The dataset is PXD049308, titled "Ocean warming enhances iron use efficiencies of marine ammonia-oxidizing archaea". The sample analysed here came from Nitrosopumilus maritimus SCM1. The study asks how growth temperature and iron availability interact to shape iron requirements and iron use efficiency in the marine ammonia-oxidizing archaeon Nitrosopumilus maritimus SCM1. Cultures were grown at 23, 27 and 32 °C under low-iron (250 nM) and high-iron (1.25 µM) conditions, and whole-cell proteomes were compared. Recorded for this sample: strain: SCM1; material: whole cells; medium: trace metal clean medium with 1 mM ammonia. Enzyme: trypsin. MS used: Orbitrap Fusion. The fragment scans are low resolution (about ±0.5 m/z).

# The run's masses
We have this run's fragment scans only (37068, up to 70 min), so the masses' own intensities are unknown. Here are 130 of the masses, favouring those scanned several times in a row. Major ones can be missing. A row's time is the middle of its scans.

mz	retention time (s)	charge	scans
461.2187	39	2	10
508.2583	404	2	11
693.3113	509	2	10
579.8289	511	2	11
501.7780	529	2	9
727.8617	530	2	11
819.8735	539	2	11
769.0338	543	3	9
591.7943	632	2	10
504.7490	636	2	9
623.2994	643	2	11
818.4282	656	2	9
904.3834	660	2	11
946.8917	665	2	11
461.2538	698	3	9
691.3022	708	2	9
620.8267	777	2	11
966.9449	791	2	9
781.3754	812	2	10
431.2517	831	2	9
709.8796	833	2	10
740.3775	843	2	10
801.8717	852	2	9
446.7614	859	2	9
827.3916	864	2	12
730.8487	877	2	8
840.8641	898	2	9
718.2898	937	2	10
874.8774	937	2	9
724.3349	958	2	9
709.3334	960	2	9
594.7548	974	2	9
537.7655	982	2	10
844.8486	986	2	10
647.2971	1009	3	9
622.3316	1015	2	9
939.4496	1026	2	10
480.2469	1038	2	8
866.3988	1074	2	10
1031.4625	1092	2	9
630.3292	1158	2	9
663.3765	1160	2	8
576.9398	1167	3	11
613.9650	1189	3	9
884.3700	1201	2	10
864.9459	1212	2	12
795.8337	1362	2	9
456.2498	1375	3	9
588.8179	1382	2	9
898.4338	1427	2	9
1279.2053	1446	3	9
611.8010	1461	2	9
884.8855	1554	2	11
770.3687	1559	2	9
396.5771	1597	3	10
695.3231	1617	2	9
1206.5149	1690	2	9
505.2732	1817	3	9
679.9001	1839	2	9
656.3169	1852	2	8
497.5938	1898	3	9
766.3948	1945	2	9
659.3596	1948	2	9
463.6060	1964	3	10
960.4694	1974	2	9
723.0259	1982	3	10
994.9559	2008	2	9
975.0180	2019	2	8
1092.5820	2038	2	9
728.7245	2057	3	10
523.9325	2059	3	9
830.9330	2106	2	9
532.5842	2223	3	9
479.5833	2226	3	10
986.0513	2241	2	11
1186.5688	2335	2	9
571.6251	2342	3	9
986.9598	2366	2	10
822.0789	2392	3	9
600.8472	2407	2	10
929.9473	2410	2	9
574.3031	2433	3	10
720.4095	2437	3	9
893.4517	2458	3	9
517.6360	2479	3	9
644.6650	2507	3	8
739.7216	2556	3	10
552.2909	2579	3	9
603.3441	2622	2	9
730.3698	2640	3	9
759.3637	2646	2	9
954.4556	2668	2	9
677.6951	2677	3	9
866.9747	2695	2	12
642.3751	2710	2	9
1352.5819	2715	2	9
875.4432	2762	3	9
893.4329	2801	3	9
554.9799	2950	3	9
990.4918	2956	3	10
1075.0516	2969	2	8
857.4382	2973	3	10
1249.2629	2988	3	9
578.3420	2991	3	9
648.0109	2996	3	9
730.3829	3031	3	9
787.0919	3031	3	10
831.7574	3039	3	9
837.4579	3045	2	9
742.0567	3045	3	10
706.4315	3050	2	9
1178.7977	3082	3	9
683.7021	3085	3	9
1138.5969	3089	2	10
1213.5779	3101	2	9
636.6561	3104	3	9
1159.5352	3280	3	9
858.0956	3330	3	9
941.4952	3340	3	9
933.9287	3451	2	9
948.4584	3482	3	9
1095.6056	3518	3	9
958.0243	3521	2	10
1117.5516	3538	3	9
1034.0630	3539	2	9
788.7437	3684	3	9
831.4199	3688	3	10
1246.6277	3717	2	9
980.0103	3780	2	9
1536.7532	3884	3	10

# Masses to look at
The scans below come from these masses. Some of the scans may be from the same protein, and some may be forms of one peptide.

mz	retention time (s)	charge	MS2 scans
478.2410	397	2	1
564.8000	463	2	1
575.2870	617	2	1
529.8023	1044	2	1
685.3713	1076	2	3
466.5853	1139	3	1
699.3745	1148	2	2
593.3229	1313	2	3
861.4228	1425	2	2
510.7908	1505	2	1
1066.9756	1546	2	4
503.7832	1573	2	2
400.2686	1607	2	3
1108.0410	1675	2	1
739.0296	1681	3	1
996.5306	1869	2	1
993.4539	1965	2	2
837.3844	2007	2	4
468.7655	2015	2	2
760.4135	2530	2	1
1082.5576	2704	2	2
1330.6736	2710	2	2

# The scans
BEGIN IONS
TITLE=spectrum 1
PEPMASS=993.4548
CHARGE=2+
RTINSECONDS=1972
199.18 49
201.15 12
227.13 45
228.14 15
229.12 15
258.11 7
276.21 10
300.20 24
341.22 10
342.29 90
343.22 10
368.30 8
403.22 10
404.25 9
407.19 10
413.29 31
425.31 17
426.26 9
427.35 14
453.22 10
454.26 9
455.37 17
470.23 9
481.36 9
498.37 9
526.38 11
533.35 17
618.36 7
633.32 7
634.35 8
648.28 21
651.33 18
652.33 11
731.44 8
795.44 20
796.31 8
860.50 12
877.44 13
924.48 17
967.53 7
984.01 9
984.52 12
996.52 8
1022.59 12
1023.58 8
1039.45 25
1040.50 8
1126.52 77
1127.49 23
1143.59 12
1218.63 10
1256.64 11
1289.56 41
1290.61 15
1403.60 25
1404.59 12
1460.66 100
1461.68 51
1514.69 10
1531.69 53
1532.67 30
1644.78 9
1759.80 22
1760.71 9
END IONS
Marked peaks: 276.21 -> y2 +EK, 404.25 -> y3 +Q, 533.35 -> y4 +E, 648.28 -> y5 +D, 795.44 -> y6 +F, 924.48 -> y7 +E, 1039.45 -> y8 +D, 1126.52 -> y9 +S, 1289.56 -> y10 +Y, 1403.60 -> y11 +N, 1460.66 -> y12 +G, 1531.69 -> y13 +A, 1644.78 -> y14 +L, 1759.80 -> y15 +D, 227.13 -> b2 +LI, 342.29 -> b3 +D, 455.37 -> b4 +L, 526.38 -> b5 +A, 860.50 -> b8 +GNY, 258.11 -> y2-H2O, 1514.69 -> y13-NH3, 199.18 -> a2, 427.35 -> a4, 498.37 -> a5, 984.52 -> p-H2O²⁺, 796.31 -> y6 isotope, 1040.50 -> y8 isotope, 1127.49 -> y9 isotope, 1290.61 -> y10 isotope, 1404.59 -> y11 isotope, 1461.68 -> y12 isotope, 1532.67 -> y13 isotope, 1760.71 -> y15 isotope
Sequences that fit:
1) LIDLAGNYSDEFDEQEK: 99%

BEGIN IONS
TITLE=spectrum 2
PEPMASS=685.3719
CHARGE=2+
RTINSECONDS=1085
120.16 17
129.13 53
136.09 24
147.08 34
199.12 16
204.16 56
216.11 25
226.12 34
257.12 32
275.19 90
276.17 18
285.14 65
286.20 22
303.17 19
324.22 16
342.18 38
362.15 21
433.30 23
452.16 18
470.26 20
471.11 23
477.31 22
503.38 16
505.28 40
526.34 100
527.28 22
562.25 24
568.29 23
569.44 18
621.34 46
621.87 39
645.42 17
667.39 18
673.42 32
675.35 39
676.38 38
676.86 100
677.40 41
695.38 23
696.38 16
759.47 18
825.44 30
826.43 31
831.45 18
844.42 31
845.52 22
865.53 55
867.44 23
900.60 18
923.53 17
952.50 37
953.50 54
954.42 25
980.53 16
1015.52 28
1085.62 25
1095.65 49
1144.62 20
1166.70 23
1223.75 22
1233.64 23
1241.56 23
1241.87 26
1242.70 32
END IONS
Marked peaks: 147.08 -> y1 +K, 204.16 -> y2 +G, 275.19 -> y3 +A, 503.38 -> y5 +ID, 673.42 -> y7 +GL, 900.60 -> y9 +VQ, 1015.52 -> y10 +D, 1144.62 -> y11 +E, 1241.56 -> y12 +P, 621.34 -> y12²⁺, 226.12 -> b2 +KP, 470.26 -> b4 +ED, 867.44 -> b8, 980.53 -> b9 +I, 1095.65 -> b10 +D, 1166.70 -> b11 +A, 129.13 -> y1-H2O, 257.12 -> y3-H2O, 452.16 -> b4-H2O, 676.86 -> p-H2O²⁺
Sequences that fit:
1) KPEDVQGLIDAGK: 99%

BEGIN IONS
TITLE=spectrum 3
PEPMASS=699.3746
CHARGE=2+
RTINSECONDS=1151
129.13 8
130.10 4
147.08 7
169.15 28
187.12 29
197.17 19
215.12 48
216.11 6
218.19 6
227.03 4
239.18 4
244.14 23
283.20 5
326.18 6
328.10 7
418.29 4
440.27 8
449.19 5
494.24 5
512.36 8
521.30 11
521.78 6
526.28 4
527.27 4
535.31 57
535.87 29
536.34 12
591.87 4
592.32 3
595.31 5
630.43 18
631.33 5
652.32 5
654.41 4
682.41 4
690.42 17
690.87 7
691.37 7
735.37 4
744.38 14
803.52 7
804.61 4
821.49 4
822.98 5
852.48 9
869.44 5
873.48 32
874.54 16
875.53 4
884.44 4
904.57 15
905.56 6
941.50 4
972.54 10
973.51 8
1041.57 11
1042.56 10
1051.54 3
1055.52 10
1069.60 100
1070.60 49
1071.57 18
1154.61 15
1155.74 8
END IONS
Marked peaks: 147.08 -> y1 +K, 449.19 -> y4 +NST, 904.57 -> y8, 1041.57 -> y9 +H, 521.30 -> y9²⁺, 1154.61 -> y10 +I, 244.14 -> b2 +DQ, 494.24 -> b4 +IH, 595.31 -> b5 +T, 821.49 -> b7 +IL, 129.13 -> y1-H2O, 512.36 -> y9-H2O²⁺, 227.03 -> b2-NH3, 905.56 -> y8 isotope, 1155.74 -> y10 isotope
Sequences that fit:
1) DQIHTILQNSTK: 99%

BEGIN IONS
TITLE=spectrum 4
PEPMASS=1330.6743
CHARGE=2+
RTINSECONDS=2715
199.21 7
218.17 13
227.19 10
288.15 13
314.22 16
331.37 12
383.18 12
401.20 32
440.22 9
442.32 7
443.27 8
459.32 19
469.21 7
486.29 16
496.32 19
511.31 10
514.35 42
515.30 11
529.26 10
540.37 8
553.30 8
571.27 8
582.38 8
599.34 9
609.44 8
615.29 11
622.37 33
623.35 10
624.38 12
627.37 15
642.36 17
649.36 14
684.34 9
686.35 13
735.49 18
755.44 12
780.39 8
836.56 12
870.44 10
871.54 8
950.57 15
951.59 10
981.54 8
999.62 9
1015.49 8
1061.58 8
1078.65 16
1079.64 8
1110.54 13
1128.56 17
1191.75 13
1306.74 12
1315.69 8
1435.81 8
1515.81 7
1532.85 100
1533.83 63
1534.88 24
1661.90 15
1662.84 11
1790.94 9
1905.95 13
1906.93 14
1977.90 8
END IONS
Marked peaks: 218.17 -> y2 +AK, 331.37 -> y3 +I, 459.32 -> y4 +Q, 622.37 -> y5 +Y, 735.49 -> y6 +I, 836.56 -> y7 +T, 950.57 -> y8 +N, 1078.65 -> y9 +Q, 1191.75 -> y10 +I, 1306.74 -> y11 +D, 1435.81 -> y12 +E, 1532.85 -> y13 +P, 1661.90 -> y14 +E, 1790.94 -> y15 +E, 1905.95 -> y16 +D, 227.19 -> b2 +IL, 314.22 -> b3 +S, 443.27 -> b4 +E, 514.35 -> b5 +A, 627.37 -> b6 +L, 684.34 -> b7 +G, 755.44 -> b8 +A, 870.44 -> b9 +D, 999.62 -> b10 +E, 1128.56 -> b11 +E, 442.32 -> y4-NH3, 1061.58 -> y9-NH3, 1515.81 -> y13-NH3, 496.32 -> b5-H2O, 609.44 -> b6-H2O, 981.54 -> b10-H2O, 1110.54 -> b11-H2O, 199.21 -> a2, 486.29 -> a5, 599.34 -> a6, 515.30 -> b5 isotope, 623.35 -> y5 isotope, 951.59 -> y8 isotope, 1079.64 -> y9 isotope, 1533.83 -> y13 isotope, 1662.84 -> y14 isotope, 1906.93 -> y16 isotope
Sequences that fit:
1) ILSEALGADEEPEDIQNTIYQIAK: 99%

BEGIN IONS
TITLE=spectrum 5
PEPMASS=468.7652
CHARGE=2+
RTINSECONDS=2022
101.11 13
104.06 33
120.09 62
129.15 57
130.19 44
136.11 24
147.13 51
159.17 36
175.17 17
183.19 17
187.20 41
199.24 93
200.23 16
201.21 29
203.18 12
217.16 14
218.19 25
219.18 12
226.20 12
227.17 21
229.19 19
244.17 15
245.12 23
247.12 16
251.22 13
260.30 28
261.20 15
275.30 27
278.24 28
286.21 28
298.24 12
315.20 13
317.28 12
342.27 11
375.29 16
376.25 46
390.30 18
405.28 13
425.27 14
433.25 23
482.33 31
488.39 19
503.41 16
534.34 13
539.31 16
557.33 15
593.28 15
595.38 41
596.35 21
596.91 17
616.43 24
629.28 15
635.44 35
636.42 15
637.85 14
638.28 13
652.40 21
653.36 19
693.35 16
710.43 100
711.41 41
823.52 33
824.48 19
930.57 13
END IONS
Marked peaks: 147.13 -> y1 +K, 278.24 -> y2 +M, 425.27 -> y3 +F, 482.33 -> y4 +G, 595.38 -> y5 +I, 298.24 -> y5²⁺, 710.43 -> y6 +D, 823.52 -> y7 +I, 227.17 -> b2 +II, 342.27 -> b3 +D, 129.15 -> y1-H2O, 260.30 -> y2-H2O, 693.35 -> y6-NH3, 199.24 -> a2, 104.06 -> Imm-M, 120.09 -> Imm-F, 596.35 -> y5 isotope, 711.41 -> y6 isotope, 824.48 -> y7 isotope
Sequences that fit:
1) IIDIGFMK: 99%

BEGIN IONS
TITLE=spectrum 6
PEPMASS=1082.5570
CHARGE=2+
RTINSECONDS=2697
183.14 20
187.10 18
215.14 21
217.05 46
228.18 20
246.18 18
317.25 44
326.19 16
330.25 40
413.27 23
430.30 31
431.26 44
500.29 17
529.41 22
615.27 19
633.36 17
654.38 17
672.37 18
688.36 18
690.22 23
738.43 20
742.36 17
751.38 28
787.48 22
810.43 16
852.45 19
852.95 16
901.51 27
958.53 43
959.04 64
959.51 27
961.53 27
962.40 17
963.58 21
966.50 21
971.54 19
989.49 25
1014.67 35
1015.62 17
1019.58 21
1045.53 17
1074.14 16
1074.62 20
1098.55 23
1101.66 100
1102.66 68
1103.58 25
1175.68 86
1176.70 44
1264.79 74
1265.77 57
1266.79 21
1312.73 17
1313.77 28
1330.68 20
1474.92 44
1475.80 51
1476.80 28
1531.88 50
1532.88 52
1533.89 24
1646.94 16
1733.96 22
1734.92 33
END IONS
Marked peaks: 246.18 -> y2 +VK, 317.25 -> y3 +A, 430.30 -> y4 +I, 529.41 -> y5 +V, 1014.67 -> y9, 1101.66 -> y10 +S, 1264.79 -> y11 +Y, 1474.92 -> y13 +PI, 1531.88 -> y14 +G, 1646.94 -> y15 +D, 1733.96 -> y16 +S, 217.05 -> b2 +SE, 330.25 -> b3 +L, 431.26 -> b4 +T, 633.36 -> b6 +SD, 690.22 -> b7 +G, 1734.92 -> b16, 228.18 -> y2-H2O, 413.27 -> b4-H2O, 500.29 -> b5-H2O, 615.27 -> b6-H2O, 672.37 -> b7-H2O, 1045.53 -> b10-H2O, 787.48 -> y7 or b8, 1015.62 -> y9 isotope, 1102.66 -> y10 isotope, 1265.77 -> y11 isotope, 1532.88 -> y14 isotope
Sequences that fit:
1) SELTSDGPIYSNLEEVIAVK: 99%

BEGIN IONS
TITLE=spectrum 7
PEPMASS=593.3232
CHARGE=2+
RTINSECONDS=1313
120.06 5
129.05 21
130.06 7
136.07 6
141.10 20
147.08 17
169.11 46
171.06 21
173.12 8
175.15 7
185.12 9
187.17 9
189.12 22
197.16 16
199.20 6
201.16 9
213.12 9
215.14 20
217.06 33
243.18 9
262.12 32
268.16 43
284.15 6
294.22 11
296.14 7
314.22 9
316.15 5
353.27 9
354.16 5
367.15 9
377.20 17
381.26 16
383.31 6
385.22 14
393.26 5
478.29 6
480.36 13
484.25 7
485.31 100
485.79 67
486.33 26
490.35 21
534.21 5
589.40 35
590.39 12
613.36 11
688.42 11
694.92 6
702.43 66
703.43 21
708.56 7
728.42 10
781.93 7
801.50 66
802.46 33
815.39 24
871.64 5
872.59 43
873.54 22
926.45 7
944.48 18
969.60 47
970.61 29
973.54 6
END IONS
Marked peaks: 147.08 -> y1 +K, 262.12 -> y2 +D, 377.20 -> y3 +D, 490.35 -> y4 +I, 589.40 -> y5 +V, 702.43 -> y6 +I, 801.50 -> y7 +V, 872.59 -> y8 +A, 969.60 -> y9 +P, 485.31 -> y9²⁺, 217.06 -> b2 +TD, 314.22 -> b3 +P, 385.22 -> b4 +A, 484.25 -> b5 +V, 129.05 -> y1-H2O, 199.20 -> b2-H2O, 296.14 -> b3-H2O, 367.15 -> b4-H2O, 189.12 -> a2, 590.39 -> y5 isotope, 703.43 -> y6 isotope, 802.46 -> y7 isotope, 873.54 -> y8 isotope, 970.61 -> y9 isotope
Sequences that fit:
1) TDPAVIVIDDK: 99%

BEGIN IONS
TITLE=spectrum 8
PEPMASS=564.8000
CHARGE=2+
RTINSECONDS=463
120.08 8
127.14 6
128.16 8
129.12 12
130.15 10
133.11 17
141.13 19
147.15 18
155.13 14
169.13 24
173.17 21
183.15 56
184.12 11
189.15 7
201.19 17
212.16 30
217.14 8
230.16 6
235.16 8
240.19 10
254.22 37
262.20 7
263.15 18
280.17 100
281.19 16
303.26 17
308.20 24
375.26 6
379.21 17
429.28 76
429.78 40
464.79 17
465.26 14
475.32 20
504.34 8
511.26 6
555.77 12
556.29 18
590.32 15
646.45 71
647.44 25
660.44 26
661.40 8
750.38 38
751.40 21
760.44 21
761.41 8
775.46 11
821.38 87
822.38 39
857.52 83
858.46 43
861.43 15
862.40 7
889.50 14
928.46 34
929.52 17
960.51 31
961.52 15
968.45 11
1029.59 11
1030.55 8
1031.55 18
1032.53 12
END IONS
Marked peaks: 147.15 -> y1 +K, 646.45 -> y6, 760.44 -> y7 +N, 857.52 -> y8 +P, 429.28 -> y8²⁺, 928.46 -> y9 +A, 464.79 -> y9²⁺, 1029.59 -> y10 +T, 201.19 -> b2 +VT, 129.12 -> y1-H2O, 183.15 -> b2-H2O, 254.22 -> b3-H2O, 465.26 -> b5-H2O, 173.17 -> a2, 555.77 -> p-H2O²⁺, 647.44 -> y6 isotope, 761.41 -> y7 isotope, 858.46 -> y8 isotope, 929.52 -> y9 isotope, 1030.55 -> y10 isotope
Sequences that fit:
1) VTAPNPSDTVK: 99%

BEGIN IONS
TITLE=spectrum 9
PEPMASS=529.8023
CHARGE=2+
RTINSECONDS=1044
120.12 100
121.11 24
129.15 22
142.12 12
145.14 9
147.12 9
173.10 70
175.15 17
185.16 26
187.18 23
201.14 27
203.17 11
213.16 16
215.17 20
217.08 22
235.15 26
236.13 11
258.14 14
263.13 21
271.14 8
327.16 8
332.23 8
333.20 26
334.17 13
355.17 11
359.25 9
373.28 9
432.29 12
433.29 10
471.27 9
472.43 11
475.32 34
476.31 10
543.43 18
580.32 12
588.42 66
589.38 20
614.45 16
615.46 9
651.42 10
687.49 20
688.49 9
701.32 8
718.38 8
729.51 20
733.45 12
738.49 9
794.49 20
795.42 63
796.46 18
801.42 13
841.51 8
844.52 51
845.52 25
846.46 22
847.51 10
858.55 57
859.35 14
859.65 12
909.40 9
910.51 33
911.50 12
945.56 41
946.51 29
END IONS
Marked peaks: 175.15 -> y1 +R, 475.32 -> y4 +TAQ, 588.42 -> y5 +L, 687.49 -> y6 +V, 801.42 -> y7 +N, 858.55 -> y8 +G, 201.14 -> b2 +SL, 258.14 -> b3 +G, 471.27 -> b5 +NV, 841.51 -> y8-NH3, 355.17 -> b4-NH3, 738.49 -> b8-H2O, 173.10 -> a2, 476.31 -> y4 isotope, 589.38 -> y5 isotope, 688.49 -> y6 isotope
Sequences that fit:
1) SLGNVLTAQR: 99%

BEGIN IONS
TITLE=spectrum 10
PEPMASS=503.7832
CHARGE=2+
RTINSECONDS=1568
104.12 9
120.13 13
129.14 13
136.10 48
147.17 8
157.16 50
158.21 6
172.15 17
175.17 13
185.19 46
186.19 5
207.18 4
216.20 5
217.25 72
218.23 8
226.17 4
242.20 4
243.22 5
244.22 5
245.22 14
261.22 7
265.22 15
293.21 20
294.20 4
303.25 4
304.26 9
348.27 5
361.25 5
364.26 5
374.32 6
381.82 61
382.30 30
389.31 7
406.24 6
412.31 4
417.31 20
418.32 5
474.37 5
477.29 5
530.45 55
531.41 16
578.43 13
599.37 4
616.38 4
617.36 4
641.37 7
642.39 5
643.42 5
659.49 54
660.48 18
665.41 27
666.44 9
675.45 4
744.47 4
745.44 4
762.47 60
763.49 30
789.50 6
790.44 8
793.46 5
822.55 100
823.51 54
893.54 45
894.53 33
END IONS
Marked peaks: 175.17 -> y1 +R, 304.26 -> y2 +E, 417.31 -> y3 +L, 530.45 -> y4 +L, 659.49 -> y5 +E, 822.55 -> y6 +Y, 893.54 -> y7 +A, 185.19 -> b2 +LA, 348.27 -> b3 +Y, 477.29 -> b4 +E, 641.37 -> y5-H2O, 157.16 -> a2, 675.45 -> a6, 136.10 -> Imm-Y, 418.32 -> y3 isotope, 531.41 -> y4 isotope, 660.48 -> y5 isotope, 823.51 -> y6 isotope, 894.53 -> y7 isotope
Sequences that fit:
1) LAYELLER: 99%

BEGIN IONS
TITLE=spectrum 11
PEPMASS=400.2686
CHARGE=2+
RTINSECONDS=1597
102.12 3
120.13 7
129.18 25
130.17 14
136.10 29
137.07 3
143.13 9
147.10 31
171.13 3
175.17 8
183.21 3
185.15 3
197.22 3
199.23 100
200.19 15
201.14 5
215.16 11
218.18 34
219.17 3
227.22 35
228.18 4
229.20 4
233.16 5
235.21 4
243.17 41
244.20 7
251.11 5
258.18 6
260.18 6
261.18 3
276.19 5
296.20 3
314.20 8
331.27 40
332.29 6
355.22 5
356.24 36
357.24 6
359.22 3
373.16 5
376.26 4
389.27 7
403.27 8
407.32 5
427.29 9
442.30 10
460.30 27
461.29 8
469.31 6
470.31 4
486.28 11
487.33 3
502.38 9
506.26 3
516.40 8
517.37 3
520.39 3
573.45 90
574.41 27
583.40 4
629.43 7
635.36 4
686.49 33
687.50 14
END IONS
Marked peaks: 147.10 -> y1 +K, 218.18 -> y2 +A, 331.27 -> y3 +L, 460.30 -> y4 +E, 573.45 -> y5 +I, 686.49 -> y6 +L, 227.22 -> b2 +LL, 469.31 -> b4 +IE, 129.18 -> y1-H2O, 314.20 -> y3-NH3, 442.30 -> y4-H2O, 635.36 -> b6-H2O, 199.23 -> a2, 461.29 -> y4 isotope, 574.41 -> y5 isotope, 687.50 -> y6 isotope
Sequences that fit:
1) LLIELAK: 99%

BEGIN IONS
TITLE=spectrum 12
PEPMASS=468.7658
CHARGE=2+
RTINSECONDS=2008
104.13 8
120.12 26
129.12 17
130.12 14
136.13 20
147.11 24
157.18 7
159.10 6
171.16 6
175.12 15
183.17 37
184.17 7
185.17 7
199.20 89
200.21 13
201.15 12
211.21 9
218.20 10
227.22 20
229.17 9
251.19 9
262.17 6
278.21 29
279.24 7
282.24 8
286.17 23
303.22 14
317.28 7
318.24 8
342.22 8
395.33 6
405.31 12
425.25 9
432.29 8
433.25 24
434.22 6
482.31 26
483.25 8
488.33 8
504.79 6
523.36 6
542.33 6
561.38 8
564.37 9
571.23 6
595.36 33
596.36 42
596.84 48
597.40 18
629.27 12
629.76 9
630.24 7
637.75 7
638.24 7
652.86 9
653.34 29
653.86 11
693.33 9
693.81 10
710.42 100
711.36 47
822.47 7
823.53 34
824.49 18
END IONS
Same precursor as scan 5 and at about the same time. Shared peaks include scan 5's b3, y1, y2, y3, y4, y5, y6 and y7.
Marked peaks: 147.11 -> y1 +K, 278.21 -> y2 +M, 425.25 -> y3 +F, 482.31 -> y4 +G, 595.36 -> y5 +I, 710.42 -> y6 +D, 823.53 -> y7 +I, 227.22 -> b2 +II, 342.22 -> b3 +D, 129.12 -> y1-H2O, 199.20 -> a2, 104.13 -> Imm-M, 120.12 -> Imm-F, 483.25 -> y4 isotope, 711.36 -> y6 isotope, 824.49 -> y7 isotope
Sequences that fit:
1) IIDIGFMK: 99%

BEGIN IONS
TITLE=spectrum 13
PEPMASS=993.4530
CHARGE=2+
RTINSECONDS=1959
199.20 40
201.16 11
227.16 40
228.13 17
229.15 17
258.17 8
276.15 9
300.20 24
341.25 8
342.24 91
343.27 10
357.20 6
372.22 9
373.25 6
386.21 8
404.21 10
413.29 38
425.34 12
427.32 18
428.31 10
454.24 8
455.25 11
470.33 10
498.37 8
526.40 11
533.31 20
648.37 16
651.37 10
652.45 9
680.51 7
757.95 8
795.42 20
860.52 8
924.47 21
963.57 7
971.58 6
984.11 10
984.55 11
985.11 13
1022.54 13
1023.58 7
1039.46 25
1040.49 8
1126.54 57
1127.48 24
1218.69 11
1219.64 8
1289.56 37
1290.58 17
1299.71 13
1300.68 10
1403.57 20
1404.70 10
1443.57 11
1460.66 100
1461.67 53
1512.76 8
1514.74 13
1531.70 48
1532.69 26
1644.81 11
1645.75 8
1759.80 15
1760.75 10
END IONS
The same precursor as scan 1 and at about the same time. Shared peaks include that scan's y8, y9, y10, y11, y12, y13, y14 and y15.
Marked peaks: 276.15 -> y2 +EK, 404.21 -> y3 +Q, 533.31 -> y4 +E, 648.37 -> y5 +D, 795.42 -> y6 +F, 924.47 -> y7 +E, 1039.46 -> y8 +D, 1126.54 -> y9 +S, 1289.56 -> y10 +Y, 1403.57 -> y11 +N, 1460.66 -> y12 +G, 1531.70 -> y13 +A, 1644.81 -> y14 +L, 1759.80 -> y15 +D, 227.16 -> b2 +LI, 342.24 -> b3 +D, 455.25 -> b4 +L, 526.40 -> b5 +A, 860.52 -> b8 +GNY, 258.17 -> y2-H2O, 386.21 -> y3-H2O, 1022.54 -> y8-NH3, 1443.57 -> y12-NH3, 1514.74 -> y13-NH3, 680.51 -> b7-NH3, 199.20 -> a2, 427.32 -> a4, 498.37 -> a5, 984.55 -> p-H2O²⁺, 1023.58 -> y8-NH3 isotope, 1040.49 -> y8 isotope, 1127.48 -> y9 isotope, 1290.58 -> y10 isotope, 1404.70 -> y11 isotope, 1461.67 -> y12 isotope, 1532.69 -> y13 isotope, 1645.75 -> y14 isotope, 1760.75 -> y15 isotope
Sequences that fit:
1) LIDLAGNYSDEFDEQEK: 99%

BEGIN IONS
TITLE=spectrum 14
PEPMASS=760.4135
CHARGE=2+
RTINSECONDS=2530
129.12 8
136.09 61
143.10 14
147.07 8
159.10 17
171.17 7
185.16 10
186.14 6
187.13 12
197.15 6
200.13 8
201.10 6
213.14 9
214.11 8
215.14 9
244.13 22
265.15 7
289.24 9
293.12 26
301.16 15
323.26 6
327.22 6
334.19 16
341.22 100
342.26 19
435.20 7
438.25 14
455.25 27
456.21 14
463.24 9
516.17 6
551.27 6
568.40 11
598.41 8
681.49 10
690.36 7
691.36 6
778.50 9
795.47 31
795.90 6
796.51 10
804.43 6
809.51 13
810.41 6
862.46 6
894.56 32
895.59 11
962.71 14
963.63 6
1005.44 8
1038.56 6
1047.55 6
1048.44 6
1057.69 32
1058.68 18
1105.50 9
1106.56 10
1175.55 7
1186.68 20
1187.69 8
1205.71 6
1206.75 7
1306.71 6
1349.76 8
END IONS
Marked peaks: 147.07 -> y1 +K, 244.13 -> y2 +P, 341.22 -> y3 +P, 455.25 -> y4 +N, 568.40 -> y5 +L, 681.49 -> y6 +L, 795.47 -> y7 +N, 894.56 -> y8 +V, 1057.69 -> y9 +Y, 1186.68 -> y10 +E, 1349.76 -> y11 +Y, 171.17 -> b2 +GL, 334.19 -> b3 +Y, 463.24 -> b4 +E, 129.12 -> y1-H2O, 323.26 -> y3-H2O, 438.25 -> y4-NH3, 551.27 -> y5-NH3, 778.50 -> y7-NH3, 1047.55 -> b9-H2O, 143.10 -> a2, 435.20 -> a4, 598.41 -> a5, 136.09 -> Imm-Y, 895.59 -> y8 isotope, 1058.68 -> y9 isotope, 1187.69 -> y10 isotope
Sequences that fit:
1) GLYEYVNLLNPPK: 99%

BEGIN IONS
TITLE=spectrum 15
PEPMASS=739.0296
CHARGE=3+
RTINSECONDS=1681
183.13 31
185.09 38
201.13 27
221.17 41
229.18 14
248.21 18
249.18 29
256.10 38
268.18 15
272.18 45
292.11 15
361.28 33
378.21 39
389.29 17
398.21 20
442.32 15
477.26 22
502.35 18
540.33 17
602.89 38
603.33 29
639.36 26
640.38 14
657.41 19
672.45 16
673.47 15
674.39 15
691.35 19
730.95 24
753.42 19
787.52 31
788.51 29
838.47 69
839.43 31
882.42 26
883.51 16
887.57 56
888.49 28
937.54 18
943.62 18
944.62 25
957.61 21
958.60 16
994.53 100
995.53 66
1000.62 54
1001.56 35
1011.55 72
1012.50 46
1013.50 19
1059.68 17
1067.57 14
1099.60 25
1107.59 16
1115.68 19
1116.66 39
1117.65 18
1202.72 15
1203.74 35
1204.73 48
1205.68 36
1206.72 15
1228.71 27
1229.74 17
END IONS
Marked peaks: 691.35 -> y6, 838.47 -> y7 +F, 937.54 -> y8 +V, 994.53 -> y9 +G, 1107.59 -> y10 +I, 1204.73 -> y11 +P, 602.89 -> y11²⁺, 672.45 -> y18³⁺, 201.13 -> b2 +IS, 272.18 -> b3 +A, 540.33 -> b5 +HM, 639.36 -> b6 +V, 753.42 -> b7 +N, 882.42 -> b8 +E, 1011.55 -> b9 +E, 183.13 -> b2-H2O, 640.38 -> b6 isotope, 839.43 -> y7 isotope, 883.51 -> b8 isotope, 995.53 -> y9 isotope, 1012.50 -> b9 isotope, 1205.68 -> y11 isotope
Sequences that fit:
1) ISAHMVNEEPIGVFQETGEK: 99%

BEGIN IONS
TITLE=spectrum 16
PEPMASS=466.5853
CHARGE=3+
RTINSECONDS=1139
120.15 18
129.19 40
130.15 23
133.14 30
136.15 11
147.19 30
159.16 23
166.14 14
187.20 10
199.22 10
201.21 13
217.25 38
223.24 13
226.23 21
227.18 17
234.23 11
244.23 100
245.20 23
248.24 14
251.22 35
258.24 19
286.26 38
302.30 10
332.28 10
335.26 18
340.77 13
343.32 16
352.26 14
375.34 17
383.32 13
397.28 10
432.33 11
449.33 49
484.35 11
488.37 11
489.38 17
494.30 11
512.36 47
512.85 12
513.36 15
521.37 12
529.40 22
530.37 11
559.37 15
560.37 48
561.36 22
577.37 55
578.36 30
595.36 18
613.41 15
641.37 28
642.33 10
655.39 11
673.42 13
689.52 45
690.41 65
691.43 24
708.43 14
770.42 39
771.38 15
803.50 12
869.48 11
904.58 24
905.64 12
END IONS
Same neutral mass as scan 3, at another charge and at about the same time. Recurring here: that scan's b2, b4, b5, y1, y4, y8 and y9²⁺.
Marked peaks: 147.19 -> y1 +K, 248.24 -> y2 +T, 335.26 -> y3 +S, 449.33 -> y4 +N, 577.37 -> y5 +Q, 690.41 -> y6 +L, 803.50 -> y7 +I, 904.58 -> y8 +T, 521.37 -> y9²⁺ +H, 244.23 -> b2 +DQ, 494.30 -> b4 +IH, 595.36 -> b5 +T, 708.43 -> b6 +I, 129.19 -> y1-H2O, 559.37 -> y5-H2O, 560.37 -> y5-NH3, 673.42 -> y6-NH3, 561.36 -> y5-NH3 isotope, 691.43 -> y6 isotope, 905.64 -> y8 isotope
Sequences that fit:
1) DQIHTILQNSTK: 99%

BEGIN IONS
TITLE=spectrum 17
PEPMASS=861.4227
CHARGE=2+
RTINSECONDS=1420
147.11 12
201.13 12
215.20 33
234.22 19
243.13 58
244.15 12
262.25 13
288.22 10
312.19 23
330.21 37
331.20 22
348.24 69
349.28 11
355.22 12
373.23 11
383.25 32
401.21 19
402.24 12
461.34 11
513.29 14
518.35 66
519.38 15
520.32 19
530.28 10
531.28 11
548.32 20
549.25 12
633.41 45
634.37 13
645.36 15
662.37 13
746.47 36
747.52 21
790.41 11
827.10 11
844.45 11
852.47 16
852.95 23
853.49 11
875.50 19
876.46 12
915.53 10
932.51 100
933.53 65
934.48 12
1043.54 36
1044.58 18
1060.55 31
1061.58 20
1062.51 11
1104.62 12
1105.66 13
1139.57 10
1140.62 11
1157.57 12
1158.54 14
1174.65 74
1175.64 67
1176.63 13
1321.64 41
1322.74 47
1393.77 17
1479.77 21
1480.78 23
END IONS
Marked peaks: 147.11 -> y1 +K, 234.22 -> y2 +S, 348.24 -> y3 +N, 461.34 -> y4 +I, 518.35 -> y5 +G, 633.41 -> y6 +D, 746.47 -> y7 +I, 875.50 -> y8 +E, 932.51 -> y9 +G, 1060.55 -> y10 +Q, 1174.65 -> y11 +N, 1321.64 -> y12 +F, 1479.77 -> y14 +SA, 243.13 -> b2 +LE, 330.21 -> b3 +S, 401.21 -> b4 +A, 548.32 -> b5 +F, 662.37 -> b6 +N, 790.41 -> b7 +Q, 915.53 -> y9-NH3, 1043.54 -> y10-NH3, 1157.57 -> y11-NH3, 312.19 -> b3-H2O, 383.25 -> b4-H2O, 530.28 -> b5-H2O, 645.36 -> b6-NH3, 215.20 -> a2, 373.23 -> a4, 520.32 -> a5, 852.47 -> p-H2O²⁺, 519.38 -> y5 isotope, 747.52 -> y7 isotope, 876.46 -> y8 isotope, 933.53 -> y9 isotope, 1044.58 -> y10-NH3 isotope, 1061.58 -> y10 isotope, 1175.64 -> y11 isotope, 1480.78 -> y14 isotope
Sequences that fit:
1) LESAFNQGEIDGINSK: 99%

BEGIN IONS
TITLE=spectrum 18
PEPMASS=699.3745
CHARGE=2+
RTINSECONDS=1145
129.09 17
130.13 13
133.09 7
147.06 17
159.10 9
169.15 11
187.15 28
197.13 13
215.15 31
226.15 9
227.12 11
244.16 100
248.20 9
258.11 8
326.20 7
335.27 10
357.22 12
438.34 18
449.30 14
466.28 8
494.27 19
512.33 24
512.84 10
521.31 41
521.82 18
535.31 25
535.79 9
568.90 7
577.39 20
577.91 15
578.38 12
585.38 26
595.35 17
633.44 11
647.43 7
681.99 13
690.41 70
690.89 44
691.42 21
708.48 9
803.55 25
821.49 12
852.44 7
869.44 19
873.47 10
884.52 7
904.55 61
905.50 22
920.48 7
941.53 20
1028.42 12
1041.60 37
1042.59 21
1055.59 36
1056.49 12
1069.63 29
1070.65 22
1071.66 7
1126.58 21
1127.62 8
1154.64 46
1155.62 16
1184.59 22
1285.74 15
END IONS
Same precursor as scan 3 and at about the same time. Shared peaks include scan 3's b5, b7, y1, y4, y8, y9, y9²⁺ and y10.
Marked peaks: 147.06 -> y1 +K, 248.20 -> y2 +T, 335.27 -> y3 +S, 449.30 -> y4 +N, 803.55 -> y7 +ILQ, 904.55 -> y8 +T, 1041.60 -> y9 +H, 521.31 -> y9²⁺, 1154.64 -> y10 +I, 577.91 -> y10²⁺, 244.16 -> b2 +DQ, 357.22 -> b3 +I, 494.27 -> b4 +H, 595.35 -> b5 +T, 708.48 -> b6 +I, 821.49 -> b7 +L, 129.09 -> y1-H2O, 568.90 -> y10-H2O²⁺, 226.15 -> b2-H2O, 227.12 -> b2-NH3, 466.28 -> a4, 577.39 -> y5 or b5-H2O, 905.50 -> y8 isotope, 1042.59 -> y9 isotope, 1155.62 -> y10 isotope
Sequences that fit:
1) DQIHTILQNSTK: 99%

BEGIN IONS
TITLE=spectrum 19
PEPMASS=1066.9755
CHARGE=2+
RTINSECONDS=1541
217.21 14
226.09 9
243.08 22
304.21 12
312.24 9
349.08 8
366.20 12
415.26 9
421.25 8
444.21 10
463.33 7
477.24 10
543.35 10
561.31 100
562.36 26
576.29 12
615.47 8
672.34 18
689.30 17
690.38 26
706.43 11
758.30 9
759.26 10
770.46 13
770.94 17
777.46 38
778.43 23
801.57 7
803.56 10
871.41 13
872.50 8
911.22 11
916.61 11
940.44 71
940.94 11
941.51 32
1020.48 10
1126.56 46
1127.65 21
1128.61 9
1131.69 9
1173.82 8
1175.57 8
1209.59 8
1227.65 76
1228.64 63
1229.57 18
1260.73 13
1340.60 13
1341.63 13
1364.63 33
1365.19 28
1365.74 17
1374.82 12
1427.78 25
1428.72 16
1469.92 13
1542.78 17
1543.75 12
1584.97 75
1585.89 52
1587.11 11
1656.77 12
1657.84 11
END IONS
Marked peaks: 561.31 -> y5, 690.38 -> y6 +E, 777.46 -> y7 +S, 940.44 -> y8 +Y, 1126.56 -> y9 +W, 1227.65 -> y10 +T, 1340.60 -> y11 +I, 1427.78 -> y12 +S, 1542.78 -> y13 +D, 1656.77 -> y14 +N, 349.08 -> b3 +FSN, 477.24 -> b4 +Q, 706.43 -> b6 +ND, 543.35 -> y5-H2O, 672.34 -> y6-H2O, 1209.59 -> y10-H2O, 217.21 -> b2-H2O, 689.30 -> b6-NH3, 1175.57 -> b10-H2O, 562.36 -> y5 isotope, 778.43 -> y7 isotope, 1127.65 -> y9 isotope, 1228.64 -> y10 isotope, 1341.63 -> y11 isotope, 1428.72 -> y12 isotope, 1543.75 -> y13 isotope, 1657.84 -> y14 isotope
Sequences that fit:
1) FSNQNDSITWYSEPTSEK: 99%

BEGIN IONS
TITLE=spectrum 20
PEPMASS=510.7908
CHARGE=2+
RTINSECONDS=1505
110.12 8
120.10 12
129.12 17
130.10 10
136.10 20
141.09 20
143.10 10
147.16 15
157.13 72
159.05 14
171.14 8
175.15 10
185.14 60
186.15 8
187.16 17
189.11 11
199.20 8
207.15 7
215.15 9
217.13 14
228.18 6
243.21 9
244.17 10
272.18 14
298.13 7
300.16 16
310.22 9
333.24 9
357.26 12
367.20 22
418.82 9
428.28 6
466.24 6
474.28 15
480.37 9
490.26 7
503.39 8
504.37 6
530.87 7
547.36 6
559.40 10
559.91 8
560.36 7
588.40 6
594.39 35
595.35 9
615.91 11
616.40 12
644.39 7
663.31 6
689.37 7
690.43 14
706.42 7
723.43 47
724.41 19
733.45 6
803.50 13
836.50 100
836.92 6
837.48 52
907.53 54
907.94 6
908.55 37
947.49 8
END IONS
Marked peaks: 147.16 -> y1 +K, 310.22 -> y2 +Y, 367.20 -> y3 +G, 480.37 -> y4 +L, 594.39 -> y5 +N, 723.43 -> y6 +E, 836.50 -> y7 +L, 418.82 -> y7²⁺, 907.53 -> y8 +A, 185.14 -> b2 +LA, 129.12 -> y1-H2O, 706.42 -> y6-NH3, 157.13 -> a2, 136.10 -> Imm-Y, 595.35 -> y5 isotope, 724.41 -> y6 isotope
Sequences that fit:
1) LALENLGYK: 99%

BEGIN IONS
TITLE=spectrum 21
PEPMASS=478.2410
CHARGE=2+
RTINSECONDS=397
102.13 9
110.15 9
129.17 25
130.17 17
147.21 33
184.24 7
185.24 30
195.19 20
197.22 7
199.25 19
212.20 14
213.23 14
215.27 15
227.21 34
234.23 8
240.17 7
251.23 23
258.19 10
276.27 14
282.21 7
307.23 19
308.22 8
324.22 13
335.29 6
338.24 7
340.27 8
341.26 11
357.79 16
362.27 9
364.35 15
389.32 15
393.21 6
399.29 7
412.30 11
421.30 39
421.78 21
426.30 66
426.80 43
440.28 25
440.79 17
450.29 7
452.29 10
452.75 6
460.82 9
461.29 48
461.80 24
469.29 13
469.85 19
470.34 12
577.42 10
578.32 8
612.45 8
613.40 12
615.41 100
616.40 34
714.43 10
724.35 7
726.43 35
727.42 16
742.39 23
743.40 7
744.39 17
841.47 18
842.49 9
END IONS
Marked peaks: 147.21 -> y1 +K, 276.27 -> y2 +E, 389.32 -> y3 +I, 615.41 -> y5 +PE, 744.39 -> y6 +E, 841.47 -> y7 +P, 421.30 -> y7²⁺, 212.20 -> b2 +NP, 341.26 -> b3 +E, 129.17 -> y1-H2O, 258.19 -> y2-H2O, 195.19 -> b2-NH3, 324.22 -> b3-NH3, 184.24 -> a2, 469.29 -> p-H2O²⁺, 616.40 -> y5 isotope, 842.49 -> y7 isotope
Sequences that fit:
1) NPEPEIEK: 99%

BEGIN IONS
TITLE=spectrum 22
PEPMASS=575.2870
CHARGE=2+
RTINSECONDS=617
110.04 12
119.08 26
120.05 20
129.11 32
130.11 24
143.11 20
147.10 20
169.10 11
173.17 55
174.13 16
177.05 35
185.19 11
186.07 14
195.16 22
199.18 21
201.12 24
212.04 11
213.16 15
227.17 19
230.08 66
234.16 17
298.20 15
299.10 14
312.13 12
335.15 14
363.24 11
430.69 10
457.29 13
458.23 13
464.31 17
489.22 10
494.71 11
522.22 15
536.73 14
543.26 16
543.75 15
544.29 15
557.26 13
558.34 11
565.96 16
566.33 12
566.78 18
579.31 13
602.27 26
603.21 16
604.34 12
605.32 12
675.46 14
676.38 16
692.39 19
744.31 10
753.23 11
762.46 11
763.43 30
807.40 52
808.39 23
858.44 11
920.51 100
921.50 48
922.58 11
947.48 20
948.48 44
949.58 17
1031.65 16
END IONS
Marked peaks: 147.10 -> y1 +K, 234.16 -> y2 +S, 335.15 -> y3 +T, 464.31 -> y4 +E, 579.31 -> y5 +D, 692.39 -> y6 +L, 807.40 -> y7 +D, 920.51 -> y8 +I, 230.08 -> b2 +TQ, 458.23 -> b4 +ID, 129.11 -> y1-H2O, 212.04 -> b2-H2O, 213.16 -> b2-NH3, 566.33 -> p-H2O²⁺, 808.39 -> y7 isotope, 921.50 -> y8 isotope
Sequences that fit:
1) TQIDLDETSK: 99%

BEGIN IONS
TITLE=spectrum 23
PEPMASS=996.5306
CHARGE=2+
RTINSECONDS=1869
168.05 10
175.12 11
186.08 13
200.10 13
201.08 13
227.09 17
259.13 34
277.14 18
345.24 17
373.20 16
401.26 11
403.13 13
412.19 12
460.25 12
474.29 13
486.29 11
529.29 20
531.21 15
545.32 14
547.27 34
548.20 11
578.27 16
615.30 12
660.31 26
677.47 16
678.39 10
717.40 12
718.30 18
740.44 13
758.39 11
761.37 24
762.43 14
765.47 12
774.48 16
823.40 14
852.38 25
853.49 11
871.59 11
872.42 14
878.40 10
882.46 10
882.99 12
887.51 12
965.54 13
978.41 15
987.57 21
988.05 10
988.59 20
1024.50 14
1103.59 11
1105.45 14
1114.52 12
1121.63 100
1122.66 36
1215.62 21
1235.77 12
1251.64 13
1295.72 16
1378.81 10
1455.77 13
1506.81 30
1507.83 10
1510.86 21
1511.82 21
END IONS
Marked peaks: 175.12 -> y1 +R, 345.24 -> y3 +AV, 460.25 -> y4 +D, 717.40 -> y7 +SLG, 774.48 -> y8 +G, 887.51 -> y9 +I, 1024.50 -> y10 +H, 1121.63 -> y11 +P, 1378.81 -> y14 +SGI, 1506.81 -> y16 +GA, 882.46 -> y19²⁺ +SGL, 373.20 -> b4, 486.29 -> b5 +L, 758.39 -> b9, 871.59 -> b10 +I, 1105.45 -> b12 +PH, 1103.59 -> y11-H2O, 740.44 -> b9-H2O, 201.08 -> a2, 987.57 -> p-H2O²⁺, 1122.66 -> y11 isotope, 1507.83 -> y16 isotope
Sequences that fit:
1) VESGLGASGIPHIGSLGDAVR: 99%

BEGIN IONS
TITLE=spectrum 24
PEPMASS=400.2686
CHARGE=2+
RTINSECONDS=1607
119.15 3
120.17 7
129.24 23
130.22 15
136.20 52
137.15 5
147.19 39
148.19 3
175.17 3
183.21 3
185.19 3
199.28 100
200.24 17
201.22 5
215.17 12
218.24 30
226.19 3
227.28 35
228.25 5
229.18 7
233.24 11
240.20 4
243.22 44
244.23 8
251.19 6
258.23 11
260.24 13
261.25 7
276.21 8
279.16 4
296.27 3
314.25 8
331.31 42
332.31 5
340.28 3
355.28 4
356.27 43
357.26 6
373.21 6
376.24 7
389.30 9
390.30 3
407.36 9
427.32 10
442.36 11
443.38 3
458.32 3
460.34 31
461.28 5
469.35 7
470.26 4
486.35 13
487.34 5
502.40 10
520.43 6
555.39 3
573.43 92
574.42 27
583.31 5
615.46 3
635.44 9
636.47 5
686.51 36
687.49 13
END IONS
Same precursor as scan 11 and at about the same time. Recurring here: scan 11's b2, b4, y1, y2, y3, y4, y5 and y6.
Marked peaks: 147.19 -> y1 +K, 218.24 -> y2 +A, 331.31 -> y3 +L, 460.34 -> y4 +E, 573.43 -> y5 +I, 686.51 -> y6 +L, 227.28 -> b2 +LL, 340.28 -> b3 +I, 469.35 -> b4 +E, 129.24 -> y1-H2O, 314.25 -> y3-NH3, 442.36 -> y4-H2O, 555.39 -> y5-H2O, 635.44 -> b6-H2O, 199.28 -> a2, 461.28 -> y4 isotope, 574.42 -> y5 isotope, 636.47 -> b6-H2O isotope, 687.49 -> y6 isotope
Sequences that fit:
1) LLIELAK: 99%

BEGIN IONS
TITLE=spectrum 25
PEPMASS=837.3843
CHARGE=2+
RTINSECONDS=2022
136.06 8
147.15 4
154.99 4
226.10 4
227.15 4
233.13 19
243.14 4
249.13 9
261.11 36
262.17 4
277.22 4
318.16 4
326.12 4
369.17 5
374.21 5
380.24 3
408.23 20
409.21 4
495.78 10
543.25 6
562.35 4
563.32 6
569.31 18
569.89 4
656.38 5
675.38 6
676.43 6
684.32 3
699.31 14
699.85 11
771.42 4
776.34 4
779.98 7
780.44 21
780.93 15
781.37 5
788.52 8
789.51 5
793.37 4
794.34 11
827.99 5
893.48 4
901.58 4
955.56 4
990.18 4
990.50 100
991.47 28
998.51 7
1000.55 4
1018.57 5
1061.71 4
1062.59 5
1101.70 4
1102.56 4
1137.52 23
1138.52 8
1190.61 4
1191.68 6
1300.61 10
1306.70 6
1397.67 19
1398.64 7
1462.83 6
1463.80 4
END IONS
Marked peaks: 563.32 -> y4, 794.34 -> y6 +C[+57.0215]A, 893.48 -> y7 +V, 990.50 -> y8 +P, 495.78 -> y8²⁺, 1137.52 -> y9 +F, 569.31 -> y9²⁺, 1300.61 -> y10 +Y, 1397.67 -> y11 +P, 699.31 -> y11²⁺, 277.22 -> b2 +YL, 374.21 -> b3 +P, 684.32 -> b5 +YF, 776.34 -> y6-H2O, 249.13 -> a2, 656.38 -> a5, 991.47 -> y8 isotope, 1138.52 -> y9 isotope, 1398.64 -> y11 isotope
Sequences that fit:
1) YLPYFPVC[+57.0215]ANC[+57.0215]NR: 99%

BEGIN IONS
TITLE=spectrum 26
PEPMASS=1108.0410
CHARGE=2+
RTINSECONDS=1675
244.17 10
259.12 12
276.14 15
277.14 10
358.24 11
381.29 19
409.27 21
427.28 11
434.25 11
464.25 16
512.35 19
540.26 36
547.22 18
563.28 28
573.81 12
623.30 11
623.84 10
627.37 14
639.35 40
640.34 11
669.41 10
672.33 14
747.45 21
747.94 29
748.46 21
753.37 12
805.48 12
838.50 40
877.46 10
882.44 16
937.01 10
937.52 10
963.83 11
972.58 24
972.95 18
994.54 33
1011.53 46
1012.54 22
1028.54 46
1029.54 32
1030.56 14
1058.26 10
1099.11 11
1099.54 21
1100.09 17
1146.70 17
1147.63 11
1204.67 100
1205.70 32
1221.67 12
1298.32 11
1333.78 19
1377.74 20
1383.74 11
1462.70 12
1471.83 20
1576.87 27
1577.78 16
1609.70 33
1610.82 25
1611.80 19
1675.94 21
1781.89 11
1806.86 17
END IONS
The same neutral mass as scan 15, at another charge and at about the same time. Recurring here: that scan's b6, b7, b8, b9, y7, y8, y9 and y11.
Marked peaks: 276.14 -> y2 +EK, 434.25 -> y4 +TG, 563.28 -> y5 +E, 838.50 -> y7 +FQ, 937.52 -> y8 +V, 994.54 -> y9 +G, 1204.67 -> y11 +PI, 1333.78 -> y12 +E, 1462.70 -> y13 +E, 1576.87 -> y14 +N, 1675.94 -> y15 +V, 1806.86 -> y16 +M, 972.58 -> y17²⁺ +H, 409.27 -> b4, 540.26 -> b5 +M, 639.35 -> b6 +V, 753.37 -> b7 +N, 882.44 -> b8 +E, 1011.53 -> b9 +E, 1221.67 -> b11 +PI, 1377.74 -> b13 +GV, 1781.89 -> b16 +FQE, 259.12 -> y2-NH3, 244.17 -> a3, 381.29 -> a4, 512.35 -> a5, 1099.11 -> p-H2O²⁺, 640.34 -> b6 isotope, 1012.54 -> b9 isotope, 1205.70 -> y11 isotope, 1577.78 -> y14 isotope
Sequences that fit:
1) ISAHMVNEEPIGVFQETGEK: 99%

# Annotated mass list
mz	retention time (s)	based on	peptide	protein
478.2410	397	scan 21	NPEPEIEK	lysS
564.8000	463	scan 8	VTAPNPSDTVK	Cobalamin (Vitamin B12) biosynthesis CbiG protein (A9A121)
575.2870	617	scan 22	TQIDLDETSK	lysS
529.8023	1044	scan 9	SLGNVLTAQR	lysS
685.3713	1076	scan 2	KPEDVQGLIDAGK	Cobalamin (Vitamin B12) biosynthesis CbiG protein (A9A121)
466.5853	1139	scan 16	DQIHTILQNSTK	lysS
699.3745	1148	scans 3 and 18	DQIHTILQNSTK	lysS
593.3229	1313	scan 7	TDPAVIVIDDK	Cobalamin (Vitamin B12) biosynthesis CbiG protein (A9A121)
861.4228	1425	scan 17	LESAFNQGEIDGINSK	7-cyano-7-deazaguanine synthase (A9A531)
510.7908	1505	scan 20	LALENLGYK	lysS
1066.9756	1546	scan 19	FSNQNDSITWYSEPTSEK	Cobalamin (Vitamin B12) biosynthesis CbiG protein (A9A121)
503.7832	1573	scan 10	LAYELLER	lysS
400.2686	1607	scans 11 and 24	LLIELAK	lysS
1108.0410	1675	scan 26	ISAHMVNEEPIGVFQETGEK	Cobalamin (Vitamin B12) biosynthesis CbiG protein (A9A121)
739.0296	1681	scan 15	ISAHMVNEEPIGVFQETGEK	Cobalamin (Vitamin B12) biosynthesis CbiG protein (A9A121)
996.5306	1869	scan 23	VESGLGASGIPHIGSLGDAVR	lysS
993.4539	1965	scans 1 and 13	LIDLAGNYSDEFDEQEK	lysS
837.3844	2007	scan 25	YLPYFPVC[+57.0215]ANC[+57.0215]NR	lysS
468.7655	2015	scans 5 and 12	IIDIGFMK	7-cyano-7-deazaguanine synthase (A9A531)
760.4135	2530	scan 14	GLYEYVNLLNPPK	lysS
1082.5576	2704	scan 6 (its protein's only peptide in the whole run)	SELTSDGPIYSNLEEVIAVK	RNA 2',3'-cyclic phosphodiesterase (A9A3X7) (rests on one peptide)
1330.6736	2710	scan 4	ILSEALGADEEPEDIQNTIYQIAK	lysS

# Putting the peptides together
- Scans 1, 3, 4, 9, 10, 11, 13, 14, 16, 18, 20, 21, 22, 23, 24 and 25: 12 peptides of Lysine--tRNA ligase (lysS, A9A261). These scans cover residues 16-23, 36-56, 62-70, 151-162, 179-191, 302-311, 371-383, 393-399, 421-455 and 460-483 of its 529 residues.
- Scans 2, 7, 8, 15, 19 and 26: 5 peptides of Cobalamin (Vitamin B12) biosynthesis CbiG protein (Nmar_0082, A9A121). These scans cover residues 35-52, 85-95, 159-178, 270-282 and 299-309 of its 350 residues.
- Scans 5, 12 and 17: 2 peptides of 7-cyano-7-deazaguanine synthase (Nmar_0040, A9A531). These scans cover residues 59-66 and 137-152 of its 224 residues.